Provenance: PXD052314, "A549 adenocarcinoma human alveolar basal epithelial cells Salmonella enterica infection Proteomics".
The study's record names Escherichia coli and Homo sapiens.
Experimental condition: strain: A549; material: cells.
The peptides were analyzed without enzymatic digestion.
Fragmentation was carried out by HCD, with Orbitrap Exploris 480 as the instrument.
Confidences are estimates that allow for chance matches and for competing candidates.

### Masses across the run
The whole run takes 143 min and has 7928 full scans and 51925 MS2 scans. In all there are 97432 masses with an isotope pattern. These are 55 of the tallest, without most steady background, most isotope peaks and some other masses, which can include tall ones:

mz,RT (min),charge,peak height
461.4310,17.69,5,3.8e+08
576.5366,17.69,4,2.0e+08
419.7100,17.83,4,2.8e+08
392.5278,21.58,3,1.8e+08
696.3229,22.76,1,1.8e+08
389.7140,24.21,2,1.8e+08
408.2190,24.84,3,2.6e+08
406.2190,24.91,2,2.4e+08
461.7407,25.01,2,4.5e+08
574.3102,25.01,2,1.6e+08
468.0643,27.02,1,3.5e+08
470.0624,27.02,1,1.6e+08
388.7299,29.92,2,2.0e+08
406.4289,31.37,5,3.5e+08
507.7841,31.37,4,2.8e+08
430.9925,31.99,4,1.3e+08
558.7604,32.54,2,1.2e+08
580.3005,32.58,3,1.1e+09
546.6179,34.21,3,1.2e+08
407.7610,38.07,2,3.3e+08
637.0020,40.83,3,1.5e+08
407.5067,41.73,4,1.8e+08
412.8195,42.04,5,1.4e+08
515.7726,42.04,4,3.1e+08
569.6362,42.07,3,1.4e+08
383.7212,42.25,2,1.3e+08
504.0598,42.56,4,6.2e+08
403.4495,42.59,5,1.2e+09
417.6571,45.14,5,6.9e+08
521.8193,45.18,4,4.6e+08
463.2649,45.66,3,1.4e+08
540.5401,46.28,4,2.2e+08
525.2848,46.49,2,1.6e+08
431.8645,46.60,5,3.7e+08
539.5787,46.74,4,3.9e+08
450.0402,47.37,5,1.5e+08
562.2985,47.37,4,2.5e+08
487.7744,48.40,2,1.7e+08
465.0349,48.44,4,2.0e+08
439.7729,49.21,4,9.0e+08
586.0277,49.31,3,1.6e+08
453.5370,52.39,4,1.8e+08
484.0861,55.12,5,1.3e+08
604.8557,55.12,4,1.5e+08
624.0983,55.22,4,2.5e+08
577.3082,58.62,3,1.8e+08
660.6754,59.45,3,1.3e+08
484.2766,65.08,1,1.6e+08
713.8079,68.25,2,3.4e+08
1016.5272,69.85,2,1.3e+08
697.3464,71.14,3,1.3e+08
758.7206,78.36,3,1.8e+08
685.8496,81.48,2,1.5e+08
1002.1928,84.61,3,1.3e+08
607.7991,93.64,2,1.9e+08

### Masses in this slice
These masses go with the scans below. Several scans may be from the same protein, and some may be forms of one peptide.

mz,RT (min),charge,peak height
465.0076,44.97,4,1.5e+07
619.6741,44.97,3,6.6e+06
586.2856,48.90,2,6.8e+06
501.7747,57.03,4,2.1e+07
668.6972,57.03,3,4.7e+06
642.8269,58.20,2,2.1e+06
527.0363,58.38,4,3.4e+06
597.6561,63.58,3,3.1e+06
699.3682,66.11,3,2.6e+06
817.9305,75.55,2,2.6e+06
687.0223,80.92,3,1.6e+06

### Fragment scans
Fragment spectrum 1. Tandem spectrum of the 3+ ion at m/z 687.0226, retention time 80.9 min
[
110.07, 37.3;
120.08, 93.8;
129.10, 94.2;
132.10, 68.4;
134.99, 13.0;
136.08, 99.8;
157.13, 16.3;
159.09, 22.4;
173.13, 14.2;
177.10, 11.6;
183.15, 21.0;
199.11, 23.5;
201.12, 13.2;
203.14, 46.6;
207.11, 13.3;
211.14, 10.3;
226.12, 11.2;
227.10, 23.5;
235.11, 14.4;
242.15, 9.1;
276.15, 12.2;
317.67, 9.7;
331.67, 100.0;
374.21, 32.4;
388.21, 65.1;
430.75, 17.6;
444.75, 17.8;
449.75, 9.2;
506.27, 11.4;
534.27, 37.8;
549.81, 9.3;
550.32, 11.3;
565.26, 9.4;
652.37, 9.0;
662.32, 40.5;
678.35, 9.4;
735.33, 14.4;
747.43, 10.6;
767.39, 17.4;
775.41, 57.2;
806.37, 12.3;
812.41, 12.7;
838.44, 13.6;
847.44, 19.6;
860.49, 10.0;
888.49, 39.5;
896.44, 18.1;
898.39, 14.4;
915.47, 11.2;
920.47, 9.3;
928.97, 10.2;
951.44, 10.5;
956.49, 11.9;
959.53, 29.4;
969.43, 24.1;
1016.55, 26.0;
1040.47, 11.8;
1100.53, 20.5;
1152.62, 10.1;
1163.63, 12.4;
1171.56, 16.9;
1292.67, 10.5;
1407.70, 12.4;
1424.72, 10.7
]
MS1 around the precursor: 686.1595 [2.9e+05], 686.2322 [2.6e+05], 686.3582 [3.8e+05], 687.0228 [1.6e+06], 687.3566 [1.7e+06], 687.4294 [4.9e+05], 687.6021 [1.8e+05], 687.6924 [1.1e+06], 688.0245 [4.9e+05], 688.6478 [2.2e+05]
Assignment: PEGLHQLLAGFEDKSAYAL [high, 99%]
Annotated peaks: 110.07 H immonium; 120.08 F immonium; 132.10 y1; 136.08 Y immonium; 199.11 a2; 203.14 y2; 207.11 int AY-CO; 227.10 b2; 235.11 int AY; 242.15 int QL; 331.67 b6^2+; 388.21 b7^2+; 444.75 b8^2+; 506.27 a5; 534.27 b5; 652.37 y6; 662.32 b6; 767.39 y7; 775.41 b7; 847.44 b16^2+; 860.49 a8; 888.49 b8; 896.44 y8; 959.53 b9; 1016.55 b10; 1100.53 y10; 1163.63 b11; 1171.56 y11; 1292.67 b12; 1407.70 b13

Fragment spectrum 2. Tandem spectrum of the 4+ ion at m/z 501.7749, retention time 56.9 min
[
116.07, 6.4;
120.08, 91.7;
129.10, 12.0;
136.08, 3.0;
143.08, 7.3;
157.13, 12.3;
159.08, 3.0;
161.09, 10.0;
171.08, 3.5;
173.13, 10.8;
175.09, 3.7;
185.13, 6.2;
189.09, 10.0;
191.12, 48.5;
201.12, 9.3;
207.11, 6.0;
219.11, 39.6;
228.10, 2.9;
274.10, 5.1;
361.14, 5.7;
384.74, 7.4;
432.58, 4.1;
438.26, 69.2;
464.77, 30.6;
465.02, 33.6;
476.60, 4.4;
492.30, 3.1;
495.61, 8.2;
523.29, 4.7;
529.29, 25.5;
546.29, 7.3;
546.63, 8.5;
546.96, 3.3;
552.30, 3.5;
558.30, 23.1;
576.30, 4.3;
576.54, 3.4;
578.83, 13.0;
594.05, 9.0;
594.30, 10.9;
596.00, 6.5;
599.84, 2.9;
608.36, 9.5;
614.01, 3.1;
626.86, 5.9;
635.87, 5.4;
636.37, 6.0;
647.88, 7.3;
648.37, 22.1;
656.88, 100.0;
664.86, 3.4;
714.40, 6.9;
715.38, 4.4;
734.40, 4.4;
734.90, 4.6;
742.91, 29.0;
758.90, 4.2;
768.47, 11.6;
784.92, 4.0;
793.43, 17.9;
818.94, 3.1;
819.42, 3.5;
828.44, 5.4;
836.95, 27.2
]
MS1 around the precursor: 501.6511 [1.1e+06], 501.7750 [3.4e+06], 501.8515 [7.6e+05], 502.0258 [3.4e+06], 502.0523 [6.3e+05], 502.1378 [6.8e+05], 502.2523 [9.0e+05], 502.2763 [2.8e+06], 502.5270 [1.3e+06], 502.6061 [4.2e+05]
Assignment: FALSTGDPSQPVRLFRGR [fairly high, 90%]
Annotated peaks: 120.08 F immonium; 157.13 int AL-CO; 159.08 int TG; 161.09 int ST-CO; 171.08 int ST-H2O; 173.13 int LS-CO; 185.13 int AL; 189.09 int ST; 191.12 a2; 201.12 int LS; 219.11 b2; 274.10 int TGD; 361.14 int STGD; 438.26 y11^3+; 476.60 y12^3+; 492.30 y8-NH3^2+; 495.61 y13^3+; 529.29 y14^3+; 558.30 y15^3+; 596.00 y16^3+; 599.84 y10-NH3^2+; 608.36 y10^2+; 647.88 y11-H2O^2+; 648.37 y11-NH3^2+; 656.88 y11^2+; 714.40 y12^2+; 734.40 y13-NH3^2+; 734.90 y13-NH3^2+ 13C; 742.91 y13^2+; 784.92 y14-NH3^2+; 793.43 y14^2+; 828.44 y15-NH3^2+; 836.95 y15^2+

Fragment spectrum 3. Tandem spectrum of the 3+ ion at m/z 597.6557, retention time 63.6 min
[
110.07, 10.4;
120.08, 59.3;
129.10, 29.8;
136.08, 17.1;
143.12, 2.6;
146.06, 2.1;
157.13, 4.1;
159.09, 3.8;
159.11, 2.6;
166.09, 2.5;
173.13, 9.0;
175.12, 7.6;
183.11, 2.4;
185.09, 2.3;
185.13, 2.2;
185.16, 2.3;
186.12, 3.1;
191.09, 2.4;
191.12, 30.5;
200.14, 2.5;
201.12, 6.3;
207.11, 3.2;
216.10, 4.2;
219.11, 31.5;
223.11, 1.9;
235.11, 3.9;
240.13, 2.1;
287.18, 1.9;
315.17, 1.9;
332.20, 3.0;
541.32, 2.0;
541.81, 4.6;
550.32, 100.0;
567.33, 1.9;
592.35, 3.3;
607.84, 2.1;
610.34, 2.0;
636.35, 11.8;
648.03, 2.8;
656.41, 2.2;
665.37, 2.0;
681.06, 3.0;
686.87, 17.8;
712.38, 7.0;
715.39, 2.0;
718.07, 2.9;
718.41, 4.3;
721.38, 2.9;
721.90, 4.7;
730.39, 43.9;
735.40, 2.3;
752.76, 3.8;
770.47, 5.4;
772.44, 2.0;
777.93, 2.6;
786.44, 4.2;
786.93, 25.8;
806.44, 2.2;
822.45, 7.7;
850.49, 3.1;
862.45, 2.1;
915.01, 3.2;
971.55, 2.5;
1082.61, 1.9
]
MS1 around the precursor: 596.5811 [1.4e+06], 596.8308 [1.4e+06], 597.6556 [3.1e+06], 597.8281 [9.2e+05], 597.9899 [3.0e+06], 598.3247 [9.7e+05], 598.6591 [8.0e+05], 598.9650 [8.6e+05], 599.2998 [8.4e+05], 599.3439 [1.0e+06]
Relative to scan 2, the neutral mass is about 213.13 Da lighter. Shared peaks include that scan's b2. Moved by the same mass, divided by the ion's charge: that scan's y11^2+ to 550.32 (y9^2+ here), y12^2+ to 607.84 (y10^2+ here), y13^2+ to 636.35 (y11^2+ here), y14^2+ to 686.87 (y12^2+ here), y15^2+ to 730.39 (y13^2+ here).
Assignment: FALSTGDPSQPVRLFR [high, 99%]
Annotated peaks: 120.08 F immonium; 157.13 int AL-CO; 173.13 int LS-CO; 175.12 y1; 183.11 int LS-H2O; 185.09 int PS; 185.13 int AL; 191.12 a2; 201.12 int LS; 216.10 int SQ; 219.11 b2; 332.20 b3; 541.32 y9-H2O^2+; 541.81 y9-NH3^2+; 550.32 y9^2+; 607.84 y10^2+; 636.35 y11^2+; 665.37 int PSQPVR; 686.87 y12^2+; 721.38 y13-H2O^2+; 730.39 y13^2+; 735.40 b14^2+; 770.47 y6-NH3; 777.93 y14-H2O^2+; 786.93 y14^2+; 822.45 y15^2+; 1082.61 y9-NH3

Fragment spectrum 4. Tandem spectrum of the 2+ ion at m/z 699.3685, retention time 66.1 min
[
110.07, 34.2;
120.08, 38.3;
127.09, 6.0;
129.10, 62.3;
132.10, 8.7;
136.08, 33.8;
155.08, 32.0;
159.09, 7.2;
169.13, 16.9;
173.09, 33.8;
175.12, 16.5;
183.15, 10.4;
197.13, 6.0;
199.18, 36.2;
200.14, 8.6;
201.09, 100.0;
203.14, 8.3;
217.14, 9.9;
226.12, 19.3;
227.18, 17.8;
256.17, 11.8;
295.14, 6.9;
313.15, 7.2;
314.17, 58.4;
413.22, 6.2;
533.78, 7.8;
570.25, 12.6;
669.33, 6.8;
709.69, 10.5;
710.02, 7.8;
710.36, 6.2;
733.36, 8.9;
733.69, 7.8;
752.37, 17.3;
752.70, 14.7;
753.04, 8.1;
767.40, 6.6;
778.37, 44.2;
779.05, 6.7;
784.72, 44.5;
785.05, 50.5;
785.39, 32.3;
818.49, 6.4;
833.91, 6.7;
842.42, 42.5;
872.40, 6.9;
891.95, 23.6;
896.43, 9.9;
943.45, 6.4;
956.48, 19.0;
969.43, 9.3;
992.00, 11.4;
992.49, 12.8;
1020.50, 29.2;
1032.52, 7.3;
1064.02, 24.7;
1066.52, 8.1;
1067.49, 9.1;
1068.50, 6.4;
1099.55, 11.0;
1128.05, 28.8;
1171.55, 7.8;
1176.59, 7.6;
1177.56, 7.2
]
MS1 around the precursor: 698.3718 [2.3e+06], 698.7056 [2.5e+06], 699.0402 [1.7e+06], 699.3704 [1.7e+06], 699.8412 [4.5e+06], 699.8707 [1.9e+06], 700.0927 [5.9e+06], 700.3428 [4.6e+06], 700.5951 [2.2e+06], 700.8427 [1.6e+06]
Assignment: LLAGFEDKSAYAL [low, 40%]
Annotated peaks: 120.08 F immonium; 132.10 y1; 136.08 Y immonium; 199.18 a2; 203.14 y2; 227.18 b2; 767.40 y7; 896.43 y8; 1032.52 b10; 1171.55 y11

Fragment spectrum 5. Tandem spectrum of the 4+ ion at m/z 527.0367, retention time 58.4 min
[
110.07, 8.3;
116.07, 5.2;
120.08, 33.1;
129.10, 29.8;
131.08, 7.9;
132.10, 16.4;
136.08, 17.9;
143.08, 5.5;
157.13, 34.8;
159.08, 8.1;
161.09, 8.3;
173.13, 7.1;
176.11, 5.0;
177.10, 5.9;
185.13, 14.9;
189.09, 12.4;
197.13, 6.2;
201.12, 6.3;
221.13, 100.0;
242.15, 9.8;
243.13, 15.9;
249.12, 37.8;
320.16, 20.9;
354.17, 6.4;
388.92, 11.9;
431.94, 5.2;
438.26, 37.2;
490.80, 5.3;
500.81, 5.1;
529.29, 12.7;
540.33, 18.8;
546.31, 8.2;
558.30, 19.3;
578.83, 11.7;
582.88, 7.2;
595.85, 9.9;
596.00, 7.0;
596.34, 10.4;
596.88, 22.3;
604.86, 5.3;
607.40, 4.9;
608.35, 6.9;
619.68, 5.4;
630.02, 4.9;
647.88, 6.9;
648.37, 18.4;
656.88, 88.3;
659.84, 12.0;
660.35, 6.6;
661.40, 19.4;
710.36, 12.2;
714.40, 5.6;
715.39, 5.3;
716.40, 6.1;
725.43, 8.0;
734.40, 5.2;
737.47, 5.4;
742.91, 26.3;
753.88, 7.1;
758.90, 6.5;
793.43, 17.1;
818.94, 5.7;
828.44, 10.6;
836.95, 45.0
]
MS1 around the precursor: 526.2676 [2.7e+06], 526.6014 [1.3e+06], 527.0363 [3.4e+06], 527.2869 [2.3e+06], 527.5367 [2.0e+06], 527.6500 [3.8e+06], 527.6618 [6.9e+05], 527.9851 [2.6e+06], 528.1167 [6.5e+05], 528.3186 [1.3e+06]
Against scan 2, this peptide measures about 101.05 Da heavier. Shared peaks include that scan's y11^3+, y12^2+, y13^2+, y14^2+, y14^3+, y15^2+, y15^3+ and y16^3+. Shifted by that mass: that scan's b2 to 320.16 (b3 here).
Assignment: TFALSTGDPSQPVRLFRGR [high, 99%]
Annotated peaks: 120.08 F immonium; 131.08 int TG-CO; 157.13 int AL-CO; 159.08 int TG; 161.09 int ST-CO; 173.13 int LS-CO; 185.13 int AL; 189.09 int ST; 197.13 int PV; 201.12 int LS; 221.13 a2; 249.12 b2; 320.16 b3; 438.26 y11^3+; 500.81 y8^2+; 529.29 y14^3+; 558.30 y15^3+; 596.00 y16^3+; 596.34 y16^3+ 13C; 608.35 y10^2+; 619.68 y17^3+; 647.88 y11-H2O^2+; 648.37 y11-NH3^2+; 656.88 y11^2+; 714.40 y12^2+; 734.40 y13-NH3^2+; 742.91 y13^2+; 793.43 y14^2+; 828.44 y15-NH3^2+; 836.95 y15^2+

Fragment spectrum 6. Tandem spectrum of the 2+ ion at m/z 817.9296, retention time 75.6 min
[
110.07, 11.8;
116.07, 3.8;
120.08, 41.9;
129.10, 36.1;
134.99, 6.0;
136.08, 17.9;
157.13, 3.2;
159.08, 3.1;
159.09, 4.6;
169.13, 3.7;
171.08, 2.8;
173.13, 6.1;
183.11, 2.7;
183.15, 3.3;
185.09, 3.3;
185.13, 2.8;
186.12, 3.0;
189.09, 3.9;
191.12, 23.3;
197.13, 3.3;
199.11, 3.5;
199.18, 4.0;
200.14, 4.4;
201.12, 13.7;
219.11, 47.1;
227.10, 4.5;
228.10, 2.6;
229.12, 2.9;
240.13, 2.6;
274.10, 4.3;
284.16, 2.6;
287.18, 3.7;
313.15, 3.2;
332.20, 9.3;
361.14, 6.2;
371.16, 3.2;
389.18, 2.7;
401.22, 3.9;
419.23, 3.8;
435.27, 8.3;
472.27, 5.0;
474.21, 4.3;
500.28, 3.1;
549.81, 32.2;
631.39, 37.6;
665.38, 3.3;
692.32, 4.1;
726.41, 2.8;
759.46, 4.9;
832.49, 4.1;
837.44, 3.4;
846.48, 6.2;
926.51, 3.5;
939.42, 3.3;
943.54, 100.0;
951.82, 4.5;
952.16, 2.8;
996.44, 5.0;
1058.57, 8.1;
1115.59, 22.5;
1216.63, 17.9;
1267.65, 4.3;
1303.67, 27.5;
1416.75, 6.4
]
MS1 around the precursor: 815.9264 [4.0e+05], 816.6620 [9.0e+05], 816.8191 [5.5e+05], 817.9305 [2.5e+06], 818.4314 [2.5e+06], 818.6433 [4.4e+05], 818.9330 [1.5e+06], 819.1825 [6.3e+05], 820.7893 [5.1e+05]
Against scan 3, this peptide measures about 156.10 Da lighter. Shared peaks include scan 3's b2 and b3. Shifted by that mass, divided by the ion's charge: scan 3's y9^2+ to 472.27 (y8^2+ here).
Assignment: FALSTGDPSQPVRLF [high, 99%]
Annotated peaks: 120.08 F immonium; 157.13 int AL-CO; 159.08 int TG; 169.13 int PV-CO; 171.08 int ST-H2O; 173.13 int LS-CO; 183.11 int LS-H2O; 185.09 int PS; 185.13 int AL; 189.09 int ST; 191.12 a2; 197.13 int PV; 201.12 int LS; 219.11 b2; 274.10 int TGD; 313.15 int PSQ; 332.20 b3; 361.14 int STGD; 371.16 int TGDP; 401.22 b4-H2O; 419.23 b4; 435.27 y3; 472.27 y8^2+; 631.39 y5; 665.38 int PSQPVR; 692.32 b7; 759.46 y6; 846.48 y7; 926.51 y8-NH3; 943.54 y8; 1058.57 y9; 1115.59 y10; 1216.63 y11; 1303.67 y12; 1416.75 y13

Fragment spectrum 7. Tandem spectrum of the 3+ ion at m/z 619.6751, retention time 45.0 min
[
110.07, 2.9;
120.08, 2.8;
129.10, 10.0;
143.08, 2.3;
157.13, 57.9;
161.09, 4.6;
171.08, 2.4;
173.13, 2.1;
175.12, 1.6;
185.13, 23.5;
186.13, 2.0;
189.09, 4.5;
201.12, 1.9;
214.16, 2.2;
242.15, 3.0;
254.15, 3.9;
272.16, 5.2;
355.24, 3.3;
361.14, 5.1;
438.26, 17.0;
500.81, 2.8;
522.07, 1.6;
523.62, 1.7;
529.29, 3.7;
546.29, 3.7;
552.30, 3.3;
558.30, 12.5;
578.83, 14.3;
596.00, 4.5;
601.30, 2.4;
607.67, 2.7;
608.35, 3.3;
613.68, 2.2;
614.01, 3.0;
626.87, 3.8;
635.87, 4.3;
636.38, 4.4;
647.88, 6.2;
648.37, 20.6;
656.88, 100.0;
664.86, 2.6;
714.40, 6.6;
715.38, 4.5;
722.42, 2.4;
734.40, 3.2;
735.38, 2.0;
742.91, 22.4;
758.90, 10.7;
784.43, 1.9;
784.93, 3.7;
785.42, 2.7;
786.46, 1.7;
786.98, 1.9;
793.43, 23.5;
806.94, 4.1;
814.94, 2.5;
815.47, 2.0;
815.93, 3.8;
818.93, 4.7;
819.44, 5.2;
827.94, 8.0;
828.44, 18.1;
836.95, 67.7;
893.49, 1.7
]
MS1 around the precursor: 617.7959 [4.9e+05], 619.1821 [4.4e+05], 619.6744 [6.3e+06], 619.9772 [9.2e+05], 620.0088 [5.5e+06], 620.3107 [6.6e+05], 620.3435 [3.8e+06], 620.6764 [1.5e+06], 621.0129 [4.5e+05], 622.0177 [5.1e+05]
Relative to scan 2, the neutral mass is about 147.07 Da lighter. Shared peaks include scan 2's y11^2+, y12^2+, y13^2+, y14^2+, y14^3+, y15^2+, y15^3+ and y16^3+.
Assignment: ALSTGDPSQPVRLFRGR [high, 99%]
Annotated peaks: 120.08 F immonium; 157.13 a2; 161.09 int ST-CO; 171.08 int ST-H2O; 173.13 int LS-CO; 175.12 y1; 185.13 b2; 186.13 b2 13C; 189.09 int ST; 201.12 int LS; 254.15 b3-H2O; 272.16 b3; 361.14 int STGD; 500.81 y8^2+; 529.29 y14^3+; 558.30 y15^3+; 596.00 y16^3+; 608.35 y10^2+; 613.68 p-H2O^3+; 614.01 p-H2O^3+ 13C; 647.88 y11-H2O^2+; 648.37 y11-NH3^2+; 656.88 y11^2+; 714.40 y12^2+; 734.40 y13-NH3^2+; 742.91 y13^2+; 784.43 y14-H2O^2+; 784.93 y14-H2O^2+ 13C; 793.43 y14^2+; 827.94 y15-H2O^2+; 828.44 y15-NH3^2+; 836.95 y15^2+; 893.49 y16^2+

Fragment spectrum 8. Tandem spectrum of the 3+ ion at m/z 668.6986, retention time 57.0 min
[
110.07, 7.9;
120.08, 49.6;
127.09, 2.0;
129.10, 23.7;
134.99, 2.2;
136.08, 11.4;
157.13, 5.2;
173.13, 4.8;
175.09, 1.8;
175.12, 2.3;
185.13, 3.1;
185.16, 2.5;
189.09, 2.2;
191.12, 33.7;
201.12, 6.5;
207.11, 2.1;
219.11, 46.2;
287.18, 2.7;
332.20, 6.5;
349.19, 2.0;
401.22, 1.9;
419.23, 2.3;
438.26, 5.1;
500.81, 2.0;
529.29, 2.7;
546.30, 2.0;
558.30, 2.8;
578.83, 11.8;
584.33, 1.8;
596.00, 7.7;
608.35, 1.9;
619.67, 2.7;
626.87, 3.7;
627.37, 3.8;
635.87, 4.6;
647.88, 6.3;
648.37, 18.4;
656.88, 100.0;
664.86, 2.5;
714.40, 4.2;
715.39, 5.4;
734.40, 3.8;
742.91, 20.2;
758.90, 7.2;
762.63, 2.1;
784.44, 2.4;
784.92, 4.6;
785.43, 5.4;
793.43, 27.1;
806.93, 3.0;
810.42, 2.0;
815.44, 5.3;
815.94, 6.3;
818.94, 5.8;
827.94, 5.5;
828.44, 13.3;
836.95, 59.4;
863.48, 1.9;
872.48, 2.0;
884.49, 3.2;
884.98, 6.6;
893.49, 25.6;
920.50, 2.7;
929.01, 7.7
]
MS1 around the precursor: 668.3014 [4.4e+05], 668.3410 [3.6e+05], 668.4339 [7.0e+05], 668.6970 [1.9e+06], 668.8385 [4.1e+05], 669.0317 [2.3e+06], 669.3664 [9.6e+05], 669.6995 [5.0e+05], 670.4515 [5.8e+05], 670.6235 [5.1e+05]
The same neutral mass as scan 2, at another charge and at about the same time. Shared peaks include that scan's b2, y11^2+, y12^2+, y13^2+, y14^2+, y15^2+, y15^3+ and y16^3+.
Assignment: FALSTGDPSQPVRLFRGR [high, 99%]
Annotated peaks: 120.08 F immonium; 157.13 int AL-CO; 173.13 int LS-CO; 175.12 y1; 185.13 int AL; 189.09 int ST; 191.12 a2; 201.12 int LS; 219.11 b2; 332.20 b3; 401.22 b4-H2O; 419.23 b4; 500.81 y8^2+; 558.30 y15^3+; 596.00 y16^3+; 619.67 y17^3+; 647.88 y11-H2O^2+; 648.37 y11-NH3^2+; 656.88 y11^2+; 714.40 y12^2+; 734.40 y13-NH3^2+; 742.91 y13^2+; 784.92 y14-NH3^2+; 793.43 y14^2+; 827.94 y15-H2O^2+; 828.44 y15-NH3^2+; 836.95 y15^2+; 884.49 y16-H2O^2+; 884.98 y16-NH3^2+; 893.49 y16^2+; 920.50 y17-NH3^2+; 929.01 y17^2+

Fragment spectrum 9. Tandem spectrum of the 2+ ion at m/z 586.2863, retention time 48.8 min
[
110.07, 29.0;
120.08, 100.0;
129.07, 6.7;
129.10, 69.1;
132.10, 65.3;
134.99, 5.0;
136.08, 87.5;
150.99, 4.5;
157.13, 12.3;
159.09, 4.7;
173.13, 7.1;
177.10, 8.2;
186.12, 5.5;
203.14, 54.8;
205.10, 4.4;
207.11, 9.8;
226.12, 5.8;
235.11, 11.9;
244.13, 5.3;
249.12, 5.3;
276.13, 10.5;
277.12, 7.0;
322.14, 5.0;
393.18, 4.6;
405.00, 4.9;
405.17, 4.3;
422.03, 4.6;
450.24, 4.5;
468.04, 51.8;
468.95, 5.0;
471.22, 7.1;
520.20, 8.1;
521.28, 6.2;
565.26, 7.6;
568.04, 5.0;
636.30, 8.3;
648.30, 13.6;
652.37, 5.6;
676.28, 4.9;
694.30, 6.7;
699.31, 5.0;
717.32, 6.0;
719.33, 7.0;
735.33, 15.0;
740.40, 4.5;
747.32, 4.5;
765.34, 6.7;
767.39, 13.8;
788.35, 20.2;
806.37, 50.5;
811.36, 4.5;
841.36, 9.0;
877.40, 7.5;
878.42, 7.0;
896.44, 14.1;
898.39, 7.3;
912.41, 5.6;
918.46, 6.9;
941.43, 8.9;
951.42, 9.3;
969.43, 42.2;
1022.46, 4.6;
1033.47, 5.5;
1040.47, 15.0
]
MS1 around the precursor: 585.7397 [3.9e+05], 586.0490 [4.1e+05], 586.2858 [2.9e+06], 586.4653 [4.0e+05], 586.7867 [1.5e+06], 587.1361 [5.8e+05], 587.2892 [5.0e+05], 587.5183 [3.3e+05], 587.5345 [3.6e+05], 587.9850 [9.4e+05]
Against scan 1, the neutral mass is about 887.49 Da lighter. The peaks in common include scan 1's y1, y2, y6, y7 and y8. Moved by the same mass: that scan's b10 to 129.07 (b2 here), b13 to 520.20 (b5 here).
Assignment: AGFEDKSAYAL [high, 99%]
Annotated peaks: 120.08 F immonium; 129.07 b2; 132.10 y1; 136.08 Y immonium; 177.10 int GF-CO; 203.14 y2; 205.10 int GF; 207.11 int AY-CO; 235.11 int AY; 244.13 int DK; 249.12 int FE-CO; 276.13 b3; 277.12 int FE; 322.14 int SAY; 393.18 int SAYA; 450.24 int KSAY; 520.20 b5; 648.30 b6; 652.37 y6; 717.32 b7-H2O; 735.33 b7; 767.39 y7; 788.35 b8-H2O; 806.37 b8; 878.42 y8-H2O; 896.44 y8; 941.43 a9; 951.42 b9-H2O; 969.43 b9; 1022.46 b10-H2O; 1040.47 b10

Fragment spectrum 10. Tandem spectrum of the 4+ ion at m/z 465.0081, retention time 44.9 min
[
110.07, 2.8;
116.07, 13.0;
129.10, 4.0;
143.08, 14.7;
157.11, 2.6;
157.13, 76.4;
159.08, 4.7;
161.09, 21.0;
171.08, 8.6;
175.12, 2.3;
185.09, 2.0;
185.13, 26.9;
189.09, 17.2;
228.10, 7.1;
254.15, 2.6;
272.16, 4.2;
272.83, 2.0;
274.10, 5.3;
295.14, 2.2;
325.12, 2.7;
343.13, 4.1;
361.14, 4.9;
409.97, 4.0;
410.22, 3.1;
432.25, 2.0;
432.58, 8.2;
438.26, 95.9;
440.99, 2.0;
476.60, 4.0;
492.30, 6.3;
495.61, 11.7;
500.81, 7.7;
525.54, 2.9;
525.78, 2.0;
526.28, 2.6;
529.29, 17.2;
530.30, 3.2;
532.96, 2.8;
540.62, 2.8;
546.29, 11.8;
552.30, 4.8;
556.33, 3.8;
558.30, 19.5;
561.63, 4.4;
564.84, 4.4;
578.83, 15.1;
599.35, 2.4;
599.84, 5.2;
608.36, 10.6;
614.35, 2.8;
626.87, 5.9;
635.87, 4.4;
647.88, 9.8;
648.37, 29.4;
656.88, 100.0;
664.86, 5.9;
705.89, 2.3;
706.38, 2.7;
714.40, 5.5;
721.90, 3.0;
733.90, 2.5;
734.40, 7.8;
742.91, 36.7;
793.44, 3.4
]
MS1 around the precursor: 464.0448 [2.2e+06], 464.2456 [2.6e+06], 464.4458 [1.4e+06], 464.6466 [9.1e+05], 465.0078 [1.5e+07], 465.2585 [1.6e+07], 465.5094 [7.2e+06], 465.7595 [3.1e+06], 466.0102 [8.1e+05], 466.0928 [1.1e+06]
The same neutral mass as scan 7, at another charge and at about the same time. Recurring here: that scan's y8^2+, y10^2+, y11^2+, y12^2+, y13^2+, y14^2+, y14^3+ and y15^3+.
Assignment: ALSTGDPSQPVRLFRGR [high, 99%]
Annotated peaks: 157.11 y1-H2O; 157.13 a2; 159.08 int TG; 161.09 int ST-CO; 171.08 int ST-H2O; 175.12 y1; 185.09 int PS; 185.13 b2; 189.09 int ST; 254.15 b3-H2O; 272.16 b3; 274.10 int TGD; 361.14 int STGD; 438.26 y11^3+; 476.60 y12^3+; 492.30 y8-NH3^2+; 495.61 y13^3+; 500.81 y8^2+; 529.29 y14^3+; 556.33 y9-NH3^2+; 558.30 y15^3+; 561.63 b16^3+; 564.84 y9^2+; 599.35 y10-H2O^2+; 599.84 y10-NH3^2+; 608.36 y10^2+; 647.88 y11-H2O^2+; 648.37 y11-NH3^2+; 656.88 y11^2+; 705.89 y12-NH3^2+; 714.40 y12^2+; 733.90 y13-H2O^2+; 734.40 y13-NH3^2+; 742.91 y13^2+; 793.44 y14^2+

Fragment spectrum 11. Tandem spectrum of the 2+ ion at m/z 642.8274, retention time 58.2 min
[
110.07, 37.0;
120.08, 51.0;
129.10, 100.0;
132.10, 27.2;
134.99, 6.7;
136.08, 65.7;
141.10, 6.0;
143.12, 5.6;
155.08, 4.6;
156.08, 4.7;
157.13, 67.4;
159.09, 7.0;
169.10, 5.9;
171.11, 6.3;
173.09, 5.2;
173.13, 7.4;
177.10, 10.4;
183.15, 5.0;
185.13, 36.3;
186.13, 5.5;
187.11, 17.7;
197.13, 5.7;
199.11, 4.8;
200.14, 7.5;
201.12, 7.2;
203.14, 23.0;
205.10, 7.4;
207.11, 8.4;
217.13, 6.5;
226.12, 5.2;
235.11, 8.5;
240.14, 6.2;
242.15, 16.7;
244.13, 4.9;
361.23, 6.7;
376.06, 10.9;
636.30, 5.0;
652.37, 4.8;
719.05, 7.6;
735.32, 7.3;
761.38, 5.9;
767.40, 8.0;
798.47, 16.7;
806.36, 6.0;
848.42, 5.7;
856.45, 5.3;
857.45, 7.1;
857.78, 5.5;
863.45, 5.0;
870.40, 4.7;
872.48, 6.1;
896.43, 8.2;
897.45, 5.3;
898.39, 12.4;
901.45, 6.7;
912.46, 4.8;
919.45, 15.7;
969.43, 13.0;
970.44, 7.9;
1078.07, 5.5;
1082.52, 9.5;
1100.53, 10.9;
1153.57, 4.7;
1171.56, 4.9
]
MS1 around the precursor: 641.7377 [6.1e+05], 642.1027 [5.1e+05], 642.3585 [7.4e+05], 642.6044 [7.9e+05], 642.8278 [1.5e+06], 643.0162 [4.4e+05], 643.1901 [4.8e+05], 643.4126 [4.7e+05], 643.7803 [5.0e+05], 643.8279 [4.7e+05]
Relative to scan 9, this peptide measures about 113.08 Da heavier. Shared peaks include that scan's y1, y2, y6, y7 and y8. Moved by the same mass: that scan's b2 to 242.15 (b3 here), b7 to 848.42 (b8 here), b8 to 919.45 (b9 here), b9 to 1082.52 (b10 here), b10 to 1153.57 (b11 here).
Assignment: LAGFEDKSAYAL [high, 99%]
Annotated peaks: 120.08 F immonium; 132.10 y1; 136.08 Y immonium; 157.13 a2; 177.10 int GF-CO; 185.13 b2; 203.14 y2; 205.10 int GF; 207.11 int AY-CO; 235.11 int AY; 242.15 b3; 244.13 int DK; 652.37 y6; 767.40 y7; 848.42 b8; 896.43 y8; 901.45 b9-H2O; 919.45 b9; 1082.52 b10; 1100.53 y10; 1153.57 b11; 1171.56 y11

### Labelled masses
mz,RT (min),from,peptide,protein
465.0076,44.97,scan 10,ALSTGDPSQPVRLFRGR,ITPA
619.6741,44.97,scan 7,ALSTGDPSQPVRLFRGR,ITPA
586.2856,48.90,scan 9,AGFEDKSAYAL,ITPA
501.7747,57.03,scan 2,FALSTGDPSQPVRLFRGR,ITPA
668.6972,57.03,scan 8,FALSTGDPSQPVRLFRGR,ITPA
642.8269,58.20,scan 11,LAGFEDKSAYAL,ITPA
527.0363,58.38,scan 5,TFALSTGDPSQPVRLFRGR,ITPA
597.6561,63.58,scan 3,FALSTGDPSQPVRLFR,ITPA
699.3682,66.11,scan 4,LLAGFEDKSAYAL (only a guess),"ITPA, if the peptide is right"
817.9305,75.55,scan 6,FALSTGDPSQPVRLF,ITPA
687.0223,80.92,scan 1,PEGLHQLLAGFEDKSAYAL,ITPA

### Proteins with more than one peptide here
- Scans 1, 2, 3, 5, 6, 7, 8, 9, 10 and 11: 8 peptides of Inosine triphosphate pyrophosphatase (ITPA, Q9BY32). These scans cover residues 97-115 and 117-135 of its 194 residues. Scan 4 may belong here too.